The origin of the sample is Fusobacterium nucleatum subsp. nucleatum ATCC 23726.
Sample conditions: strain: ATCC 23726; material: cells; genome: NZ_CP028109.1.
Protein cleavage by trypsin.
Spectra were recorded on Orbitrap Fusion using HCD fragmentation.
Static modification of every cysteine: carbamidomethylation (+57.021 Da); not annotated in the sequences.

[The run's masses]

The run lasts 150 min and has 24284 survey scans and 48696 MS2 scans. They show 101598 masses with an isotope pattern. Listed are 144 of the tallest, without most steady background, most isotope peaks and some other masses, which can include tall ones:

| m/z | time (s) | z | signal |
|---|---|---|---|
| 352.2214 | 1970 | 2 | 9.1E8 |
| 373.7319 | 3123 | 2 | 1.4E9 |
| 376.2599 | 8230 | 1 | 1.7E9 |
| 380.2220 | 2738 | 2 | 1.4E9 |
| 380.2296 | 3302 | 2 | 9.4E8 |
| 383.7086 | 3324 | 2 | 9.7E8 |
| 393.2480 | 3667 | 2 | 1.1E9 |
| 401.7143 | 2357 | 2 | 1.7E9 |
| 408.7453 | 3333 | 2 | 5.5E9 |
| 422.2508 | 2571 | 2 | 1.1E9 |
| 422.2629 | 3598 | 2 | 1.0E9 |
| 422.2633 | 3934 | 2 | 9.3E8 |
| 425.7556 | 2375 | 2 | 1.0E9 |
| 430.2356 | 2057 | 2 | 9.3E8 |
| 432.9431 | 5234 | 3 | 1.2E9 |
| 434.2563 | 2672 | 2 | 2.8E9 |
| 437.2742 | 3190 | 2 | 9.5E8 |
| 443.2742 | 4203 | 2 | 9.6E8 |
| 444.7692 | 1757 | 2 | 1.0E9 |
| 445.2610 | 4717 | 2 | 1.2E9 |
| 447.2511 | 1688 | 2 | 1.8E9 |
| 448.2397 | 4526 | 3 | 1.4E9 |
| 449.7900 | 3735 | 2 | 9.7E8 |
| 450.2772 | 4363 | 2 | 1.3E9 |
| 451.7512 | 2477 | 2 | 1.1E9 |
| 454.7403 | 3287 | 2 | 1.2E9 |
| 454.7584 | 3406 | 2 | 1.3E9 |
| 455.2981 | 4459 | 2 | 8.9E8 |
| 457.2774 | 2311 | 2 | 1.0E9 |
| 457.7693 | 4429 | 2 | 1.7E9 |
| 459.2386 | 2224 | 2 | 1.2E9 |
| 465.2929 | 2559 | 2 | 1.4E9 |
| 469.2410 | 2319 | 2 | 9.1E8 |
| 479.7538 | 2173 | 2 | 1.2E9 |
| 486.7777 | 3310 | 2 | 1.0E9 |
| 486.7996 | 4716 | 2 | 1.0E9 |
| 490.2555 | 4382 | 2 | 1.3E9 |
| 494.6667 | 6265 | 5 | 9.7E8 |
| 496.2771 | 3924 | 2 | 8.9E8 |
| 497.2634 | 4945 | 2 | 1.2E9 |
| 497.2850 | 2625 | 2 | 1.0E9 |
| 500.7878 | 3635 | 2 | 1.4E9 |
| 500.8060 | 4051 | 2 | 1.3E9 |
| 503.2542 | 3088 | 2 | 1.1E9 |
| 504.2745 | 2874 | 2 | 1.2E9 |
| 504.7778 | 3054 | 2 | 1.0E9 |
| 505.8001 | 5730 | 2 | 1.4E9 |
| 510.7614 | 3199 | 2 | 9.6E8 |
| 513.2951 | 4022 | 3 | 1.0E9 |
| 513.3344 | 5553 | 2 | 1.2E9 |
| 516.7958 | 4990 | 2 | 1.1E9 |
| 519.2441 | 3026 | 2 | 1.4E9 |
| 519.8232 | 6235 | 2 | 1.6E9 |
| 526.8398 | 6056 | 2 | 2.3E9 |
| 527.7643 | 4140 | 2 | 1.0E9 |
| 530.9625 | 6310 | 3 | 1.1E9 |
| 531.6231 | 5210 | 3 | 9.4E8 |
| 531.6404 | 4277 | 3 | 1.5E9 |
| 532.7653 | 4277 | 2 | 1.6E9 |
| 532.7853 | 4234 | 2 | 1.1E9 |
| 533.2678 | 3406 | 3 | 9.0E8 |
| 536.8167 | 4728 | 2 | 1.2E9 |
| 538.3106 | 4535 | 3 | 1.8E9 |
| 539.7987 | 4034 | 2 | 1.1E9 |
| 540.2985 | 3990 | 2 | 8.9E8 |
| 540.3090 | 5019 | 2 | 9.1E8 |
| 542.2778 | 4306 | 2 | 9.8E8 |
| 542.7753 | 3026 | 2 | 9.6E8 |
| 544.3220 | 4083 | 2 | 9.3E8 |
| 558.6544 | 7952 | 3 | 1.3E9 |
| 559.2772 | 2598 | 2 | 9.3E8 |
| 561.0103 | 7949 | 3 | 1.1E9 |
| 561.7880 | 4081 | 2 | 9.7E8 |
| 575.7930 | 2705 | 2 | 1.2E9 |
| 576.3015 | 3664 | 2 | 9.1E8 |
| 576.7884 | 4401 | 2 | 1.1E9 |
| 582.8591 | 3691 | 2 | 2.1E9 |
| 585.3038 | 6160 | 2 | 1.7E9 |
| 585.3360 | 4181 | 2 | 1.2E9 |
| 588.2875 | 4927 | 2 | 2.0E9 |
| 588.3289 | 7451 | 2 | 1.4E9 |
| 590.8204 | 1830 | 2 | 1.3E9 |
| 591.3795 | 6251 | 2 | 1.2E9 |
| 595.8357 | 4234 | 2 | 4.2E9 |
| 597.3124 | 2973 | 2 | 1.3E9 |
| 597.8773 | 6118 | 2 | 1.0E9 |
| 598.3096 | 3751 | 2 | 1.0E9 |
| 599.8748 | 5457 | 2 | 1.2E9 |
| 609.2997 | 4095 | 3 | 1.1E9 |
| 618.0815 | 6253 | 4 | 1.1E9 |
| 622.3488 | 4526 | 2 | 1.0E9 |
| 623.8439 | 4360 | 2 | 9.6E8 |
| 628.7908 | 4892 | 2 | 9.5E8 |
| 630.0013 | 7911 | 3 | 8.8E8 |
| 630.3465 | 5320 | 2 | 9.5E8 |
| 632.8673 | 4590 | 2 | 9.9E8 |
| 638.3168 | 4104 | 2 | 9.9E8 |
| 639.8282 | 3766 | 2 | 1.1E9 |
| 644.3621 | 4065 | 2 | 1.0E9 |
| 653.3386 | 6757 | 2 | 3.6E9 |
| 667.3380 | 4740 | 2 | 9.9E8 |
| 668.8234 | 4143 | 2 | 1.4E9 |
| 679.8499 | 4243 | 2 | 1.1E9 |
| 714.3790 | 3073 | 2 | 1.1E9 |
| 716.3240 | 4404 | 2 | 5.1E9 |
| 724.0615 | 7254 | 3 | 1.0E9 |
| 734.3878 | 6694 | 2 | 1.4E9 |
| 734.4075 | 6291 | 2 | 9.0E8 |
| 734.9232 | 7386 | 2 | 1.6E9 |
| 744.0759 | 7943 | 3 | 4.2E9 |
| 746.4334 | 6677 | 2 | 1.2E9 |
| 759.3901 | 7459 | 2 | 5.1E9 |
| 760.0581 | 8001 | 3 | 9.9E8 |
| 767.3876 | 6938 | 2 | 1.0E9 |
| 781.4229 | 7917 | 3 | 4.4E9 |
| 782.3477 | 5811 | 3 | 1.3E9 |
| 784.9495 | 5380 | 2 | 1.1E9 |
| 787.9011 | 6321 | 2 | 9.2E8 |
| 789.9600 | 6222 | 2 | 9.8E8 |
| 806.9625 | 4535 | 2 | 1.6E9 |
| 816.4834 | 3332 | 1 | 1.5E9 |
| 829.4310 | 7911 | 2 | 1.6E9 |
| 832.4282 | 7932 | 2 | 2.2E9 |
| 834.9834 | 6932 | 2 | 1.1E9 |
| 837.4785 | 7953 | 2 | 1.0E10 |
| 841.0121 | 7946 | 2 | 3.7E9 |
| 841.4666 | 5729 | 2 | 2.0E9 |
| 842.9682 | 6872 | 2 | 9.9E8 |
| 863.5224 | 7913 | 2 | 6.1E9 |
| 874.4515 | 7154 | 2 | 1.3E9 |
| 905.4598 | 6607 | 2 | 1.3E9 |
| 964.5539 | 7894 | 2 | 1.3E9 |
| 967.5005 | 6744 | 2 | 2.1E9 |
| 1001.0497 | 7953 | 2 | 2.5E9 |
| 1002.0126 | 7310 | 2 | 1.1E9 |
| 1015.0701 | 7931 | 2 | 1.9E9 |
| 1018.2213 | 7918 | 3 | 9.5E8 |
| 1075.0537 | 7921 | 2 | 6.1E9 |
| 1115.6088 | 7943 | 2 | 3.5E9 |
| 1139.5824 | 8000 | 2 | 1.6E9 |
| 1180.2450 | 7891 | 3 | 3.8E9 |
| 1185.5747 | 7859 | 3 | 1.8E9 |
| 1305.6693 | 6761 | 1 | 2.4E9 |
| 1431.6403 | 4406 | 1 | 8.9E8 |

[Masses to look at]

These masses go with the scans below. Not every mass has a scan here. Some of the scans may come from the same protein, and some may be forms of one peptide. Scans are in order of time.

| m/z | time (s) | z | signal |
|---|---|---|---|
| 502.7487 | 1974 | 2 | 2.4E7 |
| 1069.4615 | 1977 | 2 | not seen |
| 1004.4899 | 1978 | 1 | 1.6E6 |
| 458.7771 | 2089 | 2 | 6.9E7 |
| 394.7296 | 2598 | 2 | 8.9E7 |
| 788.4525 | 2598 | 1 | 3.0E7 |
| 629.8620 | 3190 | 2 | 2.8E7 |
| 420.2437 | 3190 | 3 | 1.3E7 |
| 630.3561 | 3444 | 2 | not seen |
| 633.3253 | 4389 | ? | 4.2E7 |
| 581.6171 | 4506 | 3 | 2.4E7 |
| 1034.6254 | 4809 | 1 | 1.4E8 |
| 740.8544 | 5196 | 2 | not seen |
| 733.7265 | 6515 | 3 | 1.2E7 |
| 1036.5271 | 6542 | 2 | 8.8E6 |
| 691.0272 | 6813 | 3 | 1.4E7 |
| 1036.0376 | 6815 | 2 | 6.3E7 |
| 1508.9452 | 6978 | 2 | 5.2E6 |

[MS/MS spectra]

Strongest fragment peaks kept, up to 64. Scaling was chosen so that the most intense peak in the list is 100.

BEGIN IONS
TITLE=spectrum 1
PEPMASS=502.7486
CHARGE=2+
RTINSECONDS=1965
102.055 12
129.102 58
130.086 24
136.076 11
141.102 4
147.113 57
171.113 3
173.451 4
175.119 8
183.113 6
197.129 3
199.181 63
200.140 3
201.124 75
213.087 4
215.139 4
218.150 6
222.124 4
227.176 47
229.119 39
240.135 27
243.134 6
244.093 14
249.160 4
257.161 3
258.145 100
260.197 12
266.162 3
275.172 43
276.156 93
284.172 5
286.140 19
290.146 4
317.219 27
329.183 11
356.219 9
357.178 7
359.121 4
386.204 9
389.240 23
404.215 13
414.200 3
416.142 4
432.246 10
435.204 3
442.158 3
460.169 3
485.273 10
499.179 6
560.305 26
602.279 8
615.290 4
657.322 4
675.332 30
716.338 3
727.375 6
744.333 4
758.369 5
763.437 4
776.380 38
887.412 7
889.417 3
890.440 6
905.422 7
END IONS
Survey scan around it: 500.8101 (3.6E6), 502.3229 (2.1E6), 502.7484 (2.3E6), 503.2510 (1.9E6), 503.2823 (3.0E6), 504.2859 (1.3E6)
Matched peaks:
| m/z | ion |
|---|---|
| 201.124 | a2 |
| 129.102 | y1-H2O |
| 147.113 | y1 |
| 229.119 | b2 |
| 776.380 | y8 |
| 675.332 | y7 |
| 317.219 | y3 |
| 560.305 | y6 |
| 130.086 | y1-NH3 |
| 286.140 | int(DGI) |
| 244.093 | int(N(deam)GA) |
| 102.055 | imm. E |
| 260.197 | y2 |
| 432.246 | y4 |
| 485.273 | y5-H2O |
| 357.178 | int(ADGI) |
| 887.412 | y9-H2O |
| 905.422 | y9 |
| 758.369 | y8-H2O |
| 359.121 | int(N(deam)GAD) |
| 657.322 | y7-H2O |
Peptide matches:
- VETN(deam)GADGIK (prob. 99%)

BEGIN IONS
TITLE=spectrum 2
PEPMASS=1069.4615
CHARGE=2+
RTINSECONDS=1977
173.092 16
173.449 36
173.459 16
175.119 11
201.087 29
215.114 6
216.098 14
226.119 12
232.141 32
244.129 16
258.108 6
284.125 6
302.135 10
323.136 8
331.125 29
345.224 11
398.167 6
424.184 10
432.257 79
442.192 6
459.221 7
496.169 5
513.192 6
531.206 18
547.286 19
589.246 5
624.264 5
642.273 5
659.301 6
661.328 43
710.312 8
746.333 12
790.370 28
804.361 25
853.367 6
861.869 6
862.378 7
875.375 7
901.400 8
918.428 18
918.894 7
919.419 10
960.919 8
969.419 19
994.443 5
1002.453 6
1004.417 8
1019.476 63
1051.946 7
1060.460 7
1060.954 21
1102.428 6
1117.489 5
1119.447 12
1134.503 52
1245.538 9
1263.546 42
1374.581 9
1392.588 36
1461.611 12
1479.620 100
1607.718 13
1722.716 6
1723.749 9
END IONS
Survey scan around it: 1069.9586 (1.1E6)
Matched peaks:
| m/z | ion |
|---|---|
| 1479.620 | y13 |
| 432.257 | y4 |
| 1019.476 | y9 |
| 1134.503 | y10 |
| 661.328 | y6 |
| 1263.546 | y11 |
| 1392.588 | y12 |
| 232.141 | y2 |
| 201.087 | b2 |
| 331.125 | int(TND) |
| 790.370 | y7 |
| 804.361 | y14(2+) |
| 1060.954 | parent-NH3(2+) |
| 969.419 | y17(2+) |
| 547.286 | y5 |
| 531.206 | b5 |
| 918.428 | y8 |
| 244.129 | int(DK) |
| 173.092 | a2 |
| 216.098 | int(TN) |
| 1607.718 | y14 |
| 1119.447 | b10 |
| 746.333 | b7 |
| 1461.611 | y13-H2O |
| 175.119 | y1 |
| 345.224 | y3 |
| 302.135 | b3 |
| 1374.581 | y12-H2O |
| 1245.538 | y11-H2O |
| 1004.417 | b9 |
| 901.400 | y8-NH3 |
| 1060.460 | parent-H2O(2+) |
| 459.221 | int(TNDK) |
| 918.894 | y16(2+) |
| 875.375 | b8 |
| 1002.453 | y9-NH3 |
| 215.114 | y2-NH3 |
| 284.125 | b3-H2O |
| 513.192 | b5-H2O |
| 861.869 | y15(2+) |
| 659.301 | b6 |
| 398.167 | b4-H2O |
| 258.108 | int(QE) |
| 853.367 | y15-NH3(2+) |
| 642.273 | b6-NH3 |
Peptide matches:
- AETNDKSEEDTQENDSIGR (prob. 99%)

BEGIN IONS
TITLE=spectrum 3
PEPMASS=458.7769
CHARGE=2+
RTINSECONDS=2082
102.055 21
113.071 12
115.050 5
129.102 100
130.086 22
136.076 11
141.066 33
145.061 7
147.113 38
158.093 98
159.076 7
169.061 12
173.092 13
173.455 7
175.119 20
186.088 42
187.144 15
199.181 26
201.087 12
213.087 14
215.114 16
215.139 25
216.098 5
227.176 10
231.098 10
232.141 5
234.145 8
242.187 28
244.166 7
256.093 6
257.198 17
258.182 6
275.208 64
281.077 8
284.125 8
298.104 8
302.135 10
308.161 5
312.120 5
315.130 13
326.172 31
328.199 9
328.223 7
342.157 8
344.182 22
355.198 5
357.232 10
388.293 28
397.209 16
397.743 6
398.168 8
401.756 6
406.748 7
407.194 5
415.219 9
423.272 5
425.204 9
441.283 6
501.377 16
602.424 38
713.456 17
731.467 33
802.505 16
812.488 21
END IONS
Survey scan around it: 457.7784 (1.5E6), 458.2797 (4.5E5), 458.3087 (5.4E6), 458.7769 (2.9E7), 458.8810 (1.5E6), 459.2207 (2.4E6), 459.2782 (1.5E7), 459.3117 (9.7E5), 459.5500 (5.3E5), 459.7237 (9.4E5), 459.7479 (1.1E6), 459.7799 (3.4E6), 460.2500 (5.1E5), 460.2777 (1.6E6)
Matched peaks:
| m/z | ion |
|---|---|
| 129.102 | y1-H2O |
| 158.093 | a2 |
| 275.208 | y2 |
| 186.088 | b2 |
| 602.424 | y5 |
| 147.113 | y1 |
| 731.467 | y6 |
| 326.172 | int(ETL-H2O) |
| 388.293 | y3 |
| 242.187 | int(IK) |
| 199.181 | int(LI-CO) |
| 215.139 | int(TL) |
| 130.086 | y1-NH3 |
| 344.182 | int(ETL) |
| 102.055 | imm. E |
| 713.456 | y6-H2O |
| 257.198 | y2-H2O |
| 802.505 | y7 |
| 501.377 | y4 |
| 187.144 | int(TL-CO) |
| 213.087 | int(ET-H2O) |
| 315.130 | b3 |
| 173.092 | int(AE-CO) |
| 201.087 | int(AE) |
| 169.061 | b2-NH3 |
| 227.176 | int(LI) |
| 231.098 | int(ET) |
| 302.135 | int(AET) |
| 357.232 | y6-H2O(2+) |
| 415.219 | int(AETL) |
| 284.125 | int(AET-H2O) |
| 398.168 | b4-H2O |
| 298.104 | b3-NH3 |
| 328.223 | int(TLI) |
| 401.756 | y7(2+) |
| 258.182 | y2-NH3 |
Peptide matches:
- NAETLIKK (prob. 99%)

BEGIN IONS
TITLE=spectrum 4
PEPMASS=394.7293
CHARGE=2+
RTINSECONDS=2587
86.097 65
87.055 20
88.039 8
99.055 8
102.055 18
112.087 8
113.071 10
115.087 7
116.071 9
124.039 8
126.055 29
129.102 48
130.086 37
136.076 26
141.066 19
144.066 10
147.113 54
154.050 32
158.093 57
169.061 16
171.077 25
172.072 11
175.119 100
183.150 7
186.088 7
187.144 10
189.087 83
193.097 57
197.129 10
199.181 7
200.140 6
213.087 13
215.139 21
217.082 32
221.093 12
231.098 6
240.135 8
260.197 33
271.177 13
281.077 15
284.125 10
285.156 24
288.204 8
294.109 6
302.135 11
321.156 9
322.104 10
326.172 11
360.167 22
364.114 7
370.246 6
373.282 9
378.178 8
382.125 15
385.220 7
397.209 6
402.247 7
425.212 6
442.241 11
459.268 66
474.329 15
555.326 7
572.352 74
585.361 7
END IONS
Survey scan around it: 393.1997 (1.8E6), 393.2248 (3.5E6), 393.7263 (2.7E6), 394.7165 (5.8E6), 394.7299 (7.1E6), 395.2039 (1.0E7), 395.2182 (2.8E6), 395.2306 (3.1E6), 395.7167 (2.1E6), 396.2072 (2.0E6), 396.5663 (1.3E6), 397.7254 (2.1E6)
Compared with scan 3, this peptide measures about 128.10 Da lighter. Recurring here: scan 3's b2 and y1. Shifted by that mass: scan 3's y3 to 260.197 (y2 here), y4 to 373.282 (y3 here), y5 to 474.329 (y4 here).
Matched peaks:
| m/z | ion |
|---|---|
| 86.097 | imm. L/I |
| 158.093 | a2 |
| 147.113 | y1 |
| 129.102 | y1-H2O |
| 130.086 | y1-NH3 |
| 260.197 | y2 |
| 87.055 | a1 |
| 102.055 | imm. E |
| 169.061 | b2-NH3 |
| 474.329 | y4 |
| 302.135 | int(AET) |
| 284.125 | int(AET-H2O) |
| 373.282 | y3 |
| 186.088 | b2 |
| 585.361 | y5-H2O |
Peptide matches:
- NAETLIK (prob. 99%)

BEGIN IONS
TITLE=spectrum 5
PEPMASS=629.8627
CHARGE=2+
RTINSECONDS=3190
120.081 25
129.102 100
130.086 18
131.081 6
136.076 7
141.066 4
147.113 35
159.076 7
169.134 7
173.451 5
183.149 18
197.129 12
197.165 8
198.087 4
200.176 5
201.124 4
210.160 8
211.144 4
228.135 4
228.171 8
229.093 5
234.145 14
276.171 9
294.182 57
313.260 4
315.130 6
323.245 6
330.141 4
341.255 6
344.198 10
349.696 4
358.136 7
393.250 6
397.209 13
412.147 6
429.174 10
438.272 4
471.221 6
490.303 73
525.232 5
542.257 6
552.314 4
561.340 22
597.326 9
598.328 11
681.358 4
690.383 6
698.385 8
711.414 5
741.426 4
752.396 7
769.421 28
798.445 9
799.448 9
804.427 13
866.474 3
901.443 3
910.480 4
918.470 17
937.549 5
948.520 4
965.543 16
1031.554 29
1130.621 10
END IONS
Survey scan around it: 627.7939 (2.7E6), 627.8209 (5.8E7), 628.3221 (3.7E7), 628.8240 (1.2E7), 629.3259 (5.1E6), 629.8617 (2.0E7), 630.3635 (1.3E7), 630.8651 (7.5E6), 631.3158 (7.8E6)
Matched peaks:
| m/z | ion |
|---|---|
| 129.102 | y1-H2O |
| 490.303 | y4 |
| 294.182 | y2 |
| 147.113 | y1 |
| 1031.554 | y9 |
| 769.421 | b7 |
| 120.081 | imm. F |
| 561.340 | y5 |
| 130.086 | y1-NH3 |
| 918.470 | y8 |
| 965.543 | b9 |
| 804.427 | y7 |
| 397.209 | int(EAPV) |
| 197.129 | int(PV) |
| 1130.621 | y10 |
| 344.198 | int(PVF) |
| 429.174 | int(NNEA) |
| 276.171 | b5-H2O(2+) |
| 698.385 | b6 |
| 228.171 | b2 |
| 210.160 | b2-H2O |
| 169.134 | int(PV-CO) |
| 358.136 | int(NNE) |
| 752.396 | b7-NH3 |
| 315.130 | int(NEA) |
| 341.255 | b3 |
| 323.245 | b3-H2O |
| 393.250 | y3 |
| 690.383 | y6 |
| 471.221 | int(LNNE) |
| 200.176 | a2 |
| 229.093 | int(NN) |
| 937.549 | a9 |
| 349.696 | b6(2+) |
| 228.135 | int(LN) |
| 948.520 | b9-NH3 |
| 552.314 | b5-NH3 |
| 313.260 | a3 |
| 211.144 | b2-NH3 |
| 438.272 | b4-NH3 |
| 681.358 | b6-NH3 |
| 741.426 | a7 |
| 866.474 | b8 |
| 901.443 | y8-NH3 |
Peptide matches:
- KVLNNEAPVFK (prob. 99%)

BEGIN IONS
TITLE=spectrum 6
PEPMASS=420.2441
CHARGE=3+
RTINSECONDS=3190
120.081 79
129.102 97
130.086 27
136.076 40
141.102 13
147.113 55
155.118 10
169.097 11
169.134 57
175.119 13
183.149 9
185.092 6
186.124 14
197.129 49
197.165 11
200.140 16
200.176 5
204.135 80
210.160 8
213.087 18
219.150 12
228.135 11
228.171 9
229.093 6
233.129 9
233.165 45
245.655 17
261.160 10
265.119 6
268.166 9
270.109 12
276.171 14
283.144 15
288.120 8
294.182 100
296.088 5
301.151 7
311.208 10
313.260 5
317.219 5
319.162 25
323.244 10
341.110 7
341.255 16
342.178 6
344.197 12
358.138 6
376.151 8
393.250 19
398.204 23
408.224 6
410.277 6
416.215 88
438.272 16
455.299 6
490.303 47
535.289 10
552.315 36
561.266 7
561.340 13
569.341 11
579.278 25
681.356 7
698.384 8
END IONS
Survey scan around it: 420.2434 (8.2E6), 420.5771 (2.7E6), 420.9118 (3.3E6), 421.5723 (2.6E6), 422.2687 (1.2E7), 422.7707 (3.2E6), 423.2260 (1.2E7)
The same neutral mass as scan 5, at another charge and at about the same time. The peaks in common include scan 5's b2, b3, b6, y1, y2, y3, y4 and y5.
Matched peaks:
| m/z | ion |
|---|---|
| 294.182 | y2 |
| 129.102 | y1-H2O |
| 120.081 | imm. F |
| 147.113 | y1 |
| 197.129 | y3(2+) |
| 490.303 | y4 |
| 552.315 | b5-NH3 |
| 130.086 | y1-NH3 |
| 393.250 | y3 |
| 245.655 | y4(2+) |
| 200.140 | int(LN-CO) |
| 438.272 | b4-NH3 |
| 341.255 | b3 |
| 276.171 | b5-H2O(2+) |
| 561.340 | y5 |
| 141.102 | int(AP-CO) |
| 344.197 | int(PVF) |
| 219.150 | b4-H2O(2+) |
| 569.341 | b5 |
| 169.097 | int(AP) |
| 228.135 | int(LN) |
| 323.244 | b3-H2O |
| 228.171 | b2 |
| 268.166 | int(APV) |
| 698.384 | b6 |
| 210.160 | b2-H2O |
| 681.356 | b6-NH3 |
| 455.299 | b4 |
| 229.093 | int(NN) |
| 358.138 | int(NNE) |
| 342.178 | int(LNN) |
| 200.176 | a2 |
| 313.260 | a3 |
Peptide matches:
- KVLNNEAPVFK (prob. 99%)

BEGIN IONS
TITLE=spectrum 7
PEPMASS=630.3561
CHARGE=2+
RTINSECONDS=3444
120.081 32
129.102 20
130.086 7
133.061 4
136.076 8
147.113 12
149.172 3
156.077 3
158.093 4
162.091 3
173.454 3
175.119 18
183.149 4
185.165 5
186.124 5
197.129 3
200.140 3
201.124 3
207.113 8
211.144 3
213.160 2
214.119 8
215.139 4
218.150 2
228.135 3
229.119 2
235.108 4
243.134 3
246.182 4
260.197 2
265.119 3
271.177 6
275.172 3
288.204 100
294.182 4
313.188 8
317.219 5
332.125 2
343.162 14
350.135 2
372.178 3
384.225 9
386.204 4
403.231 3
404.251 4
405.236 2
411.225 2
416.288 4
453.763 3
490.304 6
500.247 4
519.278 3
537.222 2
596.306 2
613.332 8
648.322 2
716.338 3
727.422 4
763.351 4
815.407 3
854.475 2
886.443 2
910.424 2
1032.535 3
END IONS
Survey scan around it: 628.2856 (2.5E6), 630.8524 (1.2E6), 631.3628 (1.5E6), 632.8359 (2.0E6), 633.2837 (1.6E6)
Matched peaks:
| m/z | ion |
|---|---|
| 120.081 | imm. F |
| 129.102 | y1-H2O |
| 147.113 | y1 |
| 130.086 | y1-NH3 |
| 490.304 | y4 |
| 294.182 | y2 |
| 1032.535 | y9 |
| 211.144 | b2-NH3 |
Peptide matches:
- KVLNN(deam)EAPVFK (prob. 35%)
- KVLN(deam)NEAPVFK (prob. 25%)
The peaks do not settle the modification site.

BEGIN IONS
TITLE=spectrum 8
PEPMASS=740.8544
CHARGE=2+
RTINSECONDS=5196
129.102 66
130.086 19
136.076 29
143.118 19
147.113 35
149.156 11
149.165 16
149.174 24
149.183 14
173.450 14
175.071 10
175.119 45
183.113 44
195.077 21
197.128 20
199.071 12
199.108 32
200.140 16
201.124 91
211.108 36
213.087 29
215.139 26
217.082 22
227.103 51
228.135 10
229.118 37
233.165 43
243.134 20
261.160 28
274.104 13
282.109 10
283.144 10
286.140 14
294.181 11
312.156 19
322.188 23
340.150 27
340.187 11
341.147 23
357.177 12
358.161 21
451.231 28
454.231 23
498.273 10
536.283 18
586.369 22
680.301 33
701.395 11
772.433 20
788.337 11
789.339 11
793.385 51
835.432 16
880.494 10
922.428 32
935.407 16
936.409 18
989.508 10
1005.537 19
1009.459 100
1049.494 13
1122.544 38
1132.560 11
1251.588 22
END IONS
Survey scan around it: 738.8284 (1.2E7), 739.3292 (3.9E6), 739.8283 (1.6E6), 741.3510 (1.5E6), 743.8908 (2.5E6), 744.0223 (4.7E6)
Matched peaks:
| m/z | ion |
|---|---|
| 1009.459 | y8 |
| 201.124 | a2 |
| 793.385 | y6 |
| 175.119 | y1 |
| 1122.544 | y9 |
| 229.118 | b2 |
| 211.108 | b2-H2O |
| 680.301 | y5 |
| 922.428 | y7 |
| 451.231 | y3 |
| 340.150 | b3-H2O |
| 322.188 | y2 |
| 1251.588 | y10 |
| 358.161 | b3 |
| 357.177 | int(EIN) |
Peptide matches:
- EVELSEINDEFR isolated at M+1 (prob. 99%)

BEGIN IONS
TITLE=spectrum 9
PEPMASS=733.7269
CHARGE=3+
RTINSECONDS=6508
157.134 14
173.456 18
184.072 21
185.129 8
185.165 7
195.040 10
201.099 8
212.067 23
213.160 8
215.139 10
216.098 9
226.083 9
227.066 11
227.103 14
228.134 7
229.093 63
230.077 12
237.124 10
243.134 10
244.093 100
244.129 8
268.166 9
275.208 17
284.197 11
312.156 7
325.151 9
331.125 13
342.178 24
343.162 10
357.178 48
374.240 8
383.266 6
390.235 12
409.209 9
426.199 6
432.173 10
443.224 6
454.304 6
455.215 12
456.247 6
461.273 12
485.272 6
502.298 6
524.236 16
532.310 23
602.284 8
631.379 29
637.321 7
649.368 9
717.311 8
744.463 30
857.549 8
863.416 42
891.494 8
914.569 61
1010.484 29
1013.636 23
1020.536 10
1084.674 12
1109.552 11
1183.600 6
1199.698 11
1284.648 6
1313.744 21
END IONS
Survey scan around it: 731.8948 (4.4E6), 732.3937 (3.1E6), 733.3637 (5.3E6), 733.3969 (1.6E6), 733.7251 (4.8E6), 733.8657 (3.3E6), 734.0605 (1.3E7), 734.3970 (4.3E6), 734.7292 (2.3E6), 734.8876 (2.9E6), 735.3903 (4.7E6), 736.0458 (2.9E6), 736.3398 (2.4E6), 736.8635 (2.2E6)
Matched peaks:
| m/z | ion |
|---|---|
| 229.093 | b2 |
| 914.569 | y9 |
| 357.178 | int(VAAD) |
| 744.463 | y7 |
| 631.379 | y6 |
| 342.178 | b3 |
| 212.067 | b2-NH3 |
| 1013.636 | y10 |
| 532.310 | y5 |
| 1313.744 | y13 |
| 275.208 | y2 |
| 331.125 | int(TND) |
| 1084.674 | y11 |
| 390.235 | y3 |
| 461.273 | y4 |
| 1199.698 | y12 |
| 284.197 | int(GII) |
| 343.162 | int(NDI) |
| 432.173 | int(TTND) |
| 325.151 | b3-NH3 |
| 201.099 | a2 |
| 857.549 | y8 |
| 228.134 | int(AVG) |
| 383.266 | int(VGII) |
| 426.199 | b4-NH3 |
| 443.224 | b4 |
Peptide matches:
- NNLTTNDINDAVGIIVAADKK (prob. 98%)

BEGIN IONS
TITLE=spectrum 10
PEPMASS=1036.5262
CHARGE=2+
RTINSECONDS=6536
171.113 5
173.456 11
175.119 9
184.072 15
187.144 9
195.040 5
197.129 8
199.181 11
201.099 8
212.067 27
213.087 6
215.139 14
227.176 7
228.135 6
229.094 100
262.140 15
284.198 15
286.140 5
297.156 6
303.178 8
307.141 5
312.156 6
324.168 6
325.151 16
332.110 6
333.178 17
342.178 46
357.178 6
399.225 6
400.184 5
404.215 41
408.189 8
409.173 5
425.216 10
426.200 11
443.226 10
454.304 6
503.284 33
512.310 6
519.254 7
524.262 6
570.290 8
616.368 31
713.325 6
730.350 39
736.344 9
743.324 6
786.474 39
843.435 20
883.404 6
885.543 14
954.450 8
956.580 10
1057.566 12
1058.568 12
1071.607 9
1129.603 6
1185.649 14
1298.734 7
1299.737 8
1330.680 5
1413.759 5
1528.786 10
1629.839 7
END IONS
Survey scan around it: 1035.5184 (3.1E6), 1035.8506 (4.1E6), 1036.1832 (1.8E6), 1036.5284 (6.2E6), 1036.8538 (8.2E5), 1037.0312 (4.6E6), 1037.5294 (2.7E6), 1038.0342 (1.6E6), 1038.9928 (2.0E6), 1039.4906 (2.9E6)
Against scan 9, the neutral mass is about 127.12 Da lighter. Recurring here: scan 9's b2, b3 and b4.
Matched peaks:
| m/z | ion |
|---|---|
| 229.094 | b2 |
| 342.178 | b3 |
| 404.215 | y4 |
| 786.474 | y8 |
| 503.284 | y5 |
| 616.368 | y6 |
| 212.067 | b2-NH3 |
| 333.178 | y3 |
| 325.151 | b3-NH3 |
| 262.140 | y2 |
| 284.198 | int(GII) |
| 1185.649 | y12 |
| 885.543 | y9 |
| 215.139 | int(LT) |
| 426.200 | b4-NH3 |
| 199.181 | int(II-CO) |
| 956.580 | y10 |
| 1528.786 | y15 |
| 443.226 | b4 |
| 425.216 | b4-H2O |
| 1071.607 | y11 |
| 187.144 | int(LT-CO) |
| 201.099 | a2 |
| 1299.737 | y13 iso1 |
| 197.129 | int(LT-H2O) |
| 227.176 | int(II) |
| 1629.839 | y16 |
| 1298.734 | y13 |
| 228.135 | int(NL) |
| 332.110 | int(TN(deam)D) |
| 357.178 | int(VAAD) |
| 324.168 | b3-H2O |
| 171.113 | int(AV) |
| 286.140 | int(DAV) |
| 400.184 | int(NDAV) |
| 1413.759 | y14 |
Peptide matches:
- NNLTTN(deam)DINDAVGIIVAADK (prob. 99%)

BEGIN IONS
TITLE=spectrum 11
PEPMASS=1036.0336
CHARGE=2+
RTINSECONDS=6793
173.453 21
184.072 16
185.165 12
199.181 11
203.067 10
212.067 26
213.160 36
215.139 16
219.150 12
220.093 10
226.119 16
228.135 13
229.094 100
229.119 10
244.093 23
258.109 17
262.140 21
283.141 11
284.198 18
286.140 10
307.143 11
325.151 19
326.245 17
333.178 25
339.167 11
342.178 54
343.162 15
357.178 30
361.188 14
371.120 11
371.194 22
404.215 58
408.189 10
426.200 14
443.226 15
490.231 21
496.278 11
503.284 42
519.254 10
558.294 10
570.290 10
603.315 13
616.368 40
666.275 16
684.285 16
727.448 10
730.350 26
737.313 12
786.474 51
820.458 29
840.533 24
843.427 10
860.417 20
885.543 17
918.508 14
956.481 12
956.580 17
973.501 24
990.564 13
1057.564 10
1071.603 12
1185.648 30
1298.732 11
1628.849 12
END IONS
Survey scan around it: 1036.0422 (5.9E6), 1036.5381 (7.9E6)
Compared with scan 10, the neutral mass is about 0.99 Da lighter. The peaks in common include scan 10's y5, y6, y8, y9, y10, y11, y12 and y13. Shifted by that mass: scan 10's y16 to 1628.849.
Matched peaks:
| m/z | ion |
|---|---|
| 229.094 | b2 |
| 404.215 | y4 |
| 342.178 | b3 |
| 786.474 | y8 |
| 503.284 | y5 |
| 616.368 | y6 |
| 213.160 | int(IV) |
| 1185.648 | y12 |
| 357.178 | int(VAAD) |
| 212.067 | b2-NH3 |
| 333.178 | y3 |
| 262.140 | y2 |
| 325.151 | b3-NH3 |
| 284.198 | int(GII) |
| 885.543 | y9 |
| 956.580 | y10 |
| 326.245 | int(IIV) |
| 258.109 | int(AAD) |
| 215.139 | int(LT) |
| 343.162 | int(NDI) |
| 443.226 | b4 |
| 426.200 | b4-NH3 |
| 228.135 | int(NL) |
| 185.165 | int(IV-CO) |
| 1628.849 | y16 |
| 1071.603 | y11 |
| 1298.732 | y13 |
| 229.119 | int(DI) |
| 286.140 | int(DAV) |
Peptide matches:
- NNLTTNDINDAVGIIVAADK (prob. 99%)

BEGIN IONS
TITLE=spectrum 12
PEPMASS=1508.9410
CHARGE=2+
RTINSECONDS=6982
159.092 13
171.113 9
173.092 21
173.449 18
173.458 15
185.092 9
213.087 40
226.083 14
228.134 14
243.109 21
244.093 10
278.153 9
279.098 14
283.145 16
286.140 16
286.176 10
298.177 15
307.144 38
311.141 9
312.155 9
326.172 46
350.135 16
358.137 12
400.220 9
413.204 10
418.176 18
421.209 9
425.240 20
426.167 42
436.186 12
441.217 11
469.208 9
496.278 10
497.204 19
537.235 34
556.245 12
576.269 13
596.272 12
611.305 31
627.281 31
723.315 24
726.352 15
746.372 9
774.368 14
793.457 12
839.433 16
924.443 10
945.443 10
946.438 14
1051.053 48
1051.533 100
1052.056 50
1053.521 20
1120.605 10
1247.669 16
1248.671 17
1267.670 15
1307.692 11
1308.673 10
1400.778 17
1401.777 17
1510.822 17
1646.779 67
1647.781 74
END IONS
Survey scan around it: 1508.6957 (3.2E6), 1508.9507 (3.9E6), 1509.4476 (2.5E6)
Matched peaks: none
Peptide matches: no confident match

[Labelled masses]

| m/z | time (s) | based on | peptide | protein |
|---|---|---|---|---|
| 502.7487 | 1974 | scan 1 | VETN(deam)GADGIK | fruA |
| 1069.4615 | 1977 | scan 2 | AETNDKSEEDTQENDSIGR | fruA |
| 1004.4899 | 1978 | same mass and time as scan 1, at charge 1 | VETN(deam)GADGIK | fruA |
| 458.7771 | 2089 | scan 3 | NAETLIKK | fruA |
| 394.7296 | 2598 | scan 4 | NAETLIK | fruA |
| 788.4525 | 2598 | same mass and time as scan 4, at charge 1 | NAETLIK | fruA |
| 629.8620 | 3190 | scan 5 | KVLNNEAPVFK | fruA |
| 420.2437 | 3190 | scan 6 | KVLNNEAPVFK | fruA |
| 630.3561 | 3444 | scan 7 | KVLNN(deam)EAPVFK (only a guess) | fruA, if the peptide is right |
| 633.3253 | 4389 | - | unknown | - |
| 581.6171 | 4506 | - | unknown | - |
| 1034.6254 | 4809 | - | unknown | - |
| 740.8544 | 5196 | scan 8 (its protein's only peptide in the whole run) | EVELSEINDEFR isolated at M+1 | def (rests on one peptide) |
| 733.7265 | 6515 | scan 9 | NNLTTNDINDAVGIIVAADKK | fruA |
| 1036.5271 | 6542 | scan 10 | NNLTTN(deam)DINDAVGIIVAADK | fruA |
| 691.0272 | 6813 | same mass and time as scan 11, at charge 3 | NNLTTNDINDAVGIIVAADK | fruA |
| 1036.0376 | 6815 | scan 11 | NNLTTNDINDAVGIIVAADK | fruA |
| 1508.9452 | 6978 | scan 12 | unknown | - |

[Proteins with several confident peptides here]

- Scans 1, 2, 3, 4, 5, 6, 9, 10 and 11: 7 peptides of Phosphoenolpyruvate-dependent sugar phosphotransferase system, EIIA 2 (fruA, D5RB98). These scans cover residues 205-235 and 257-293 of its 623 residues. Scan 7 may belong here too.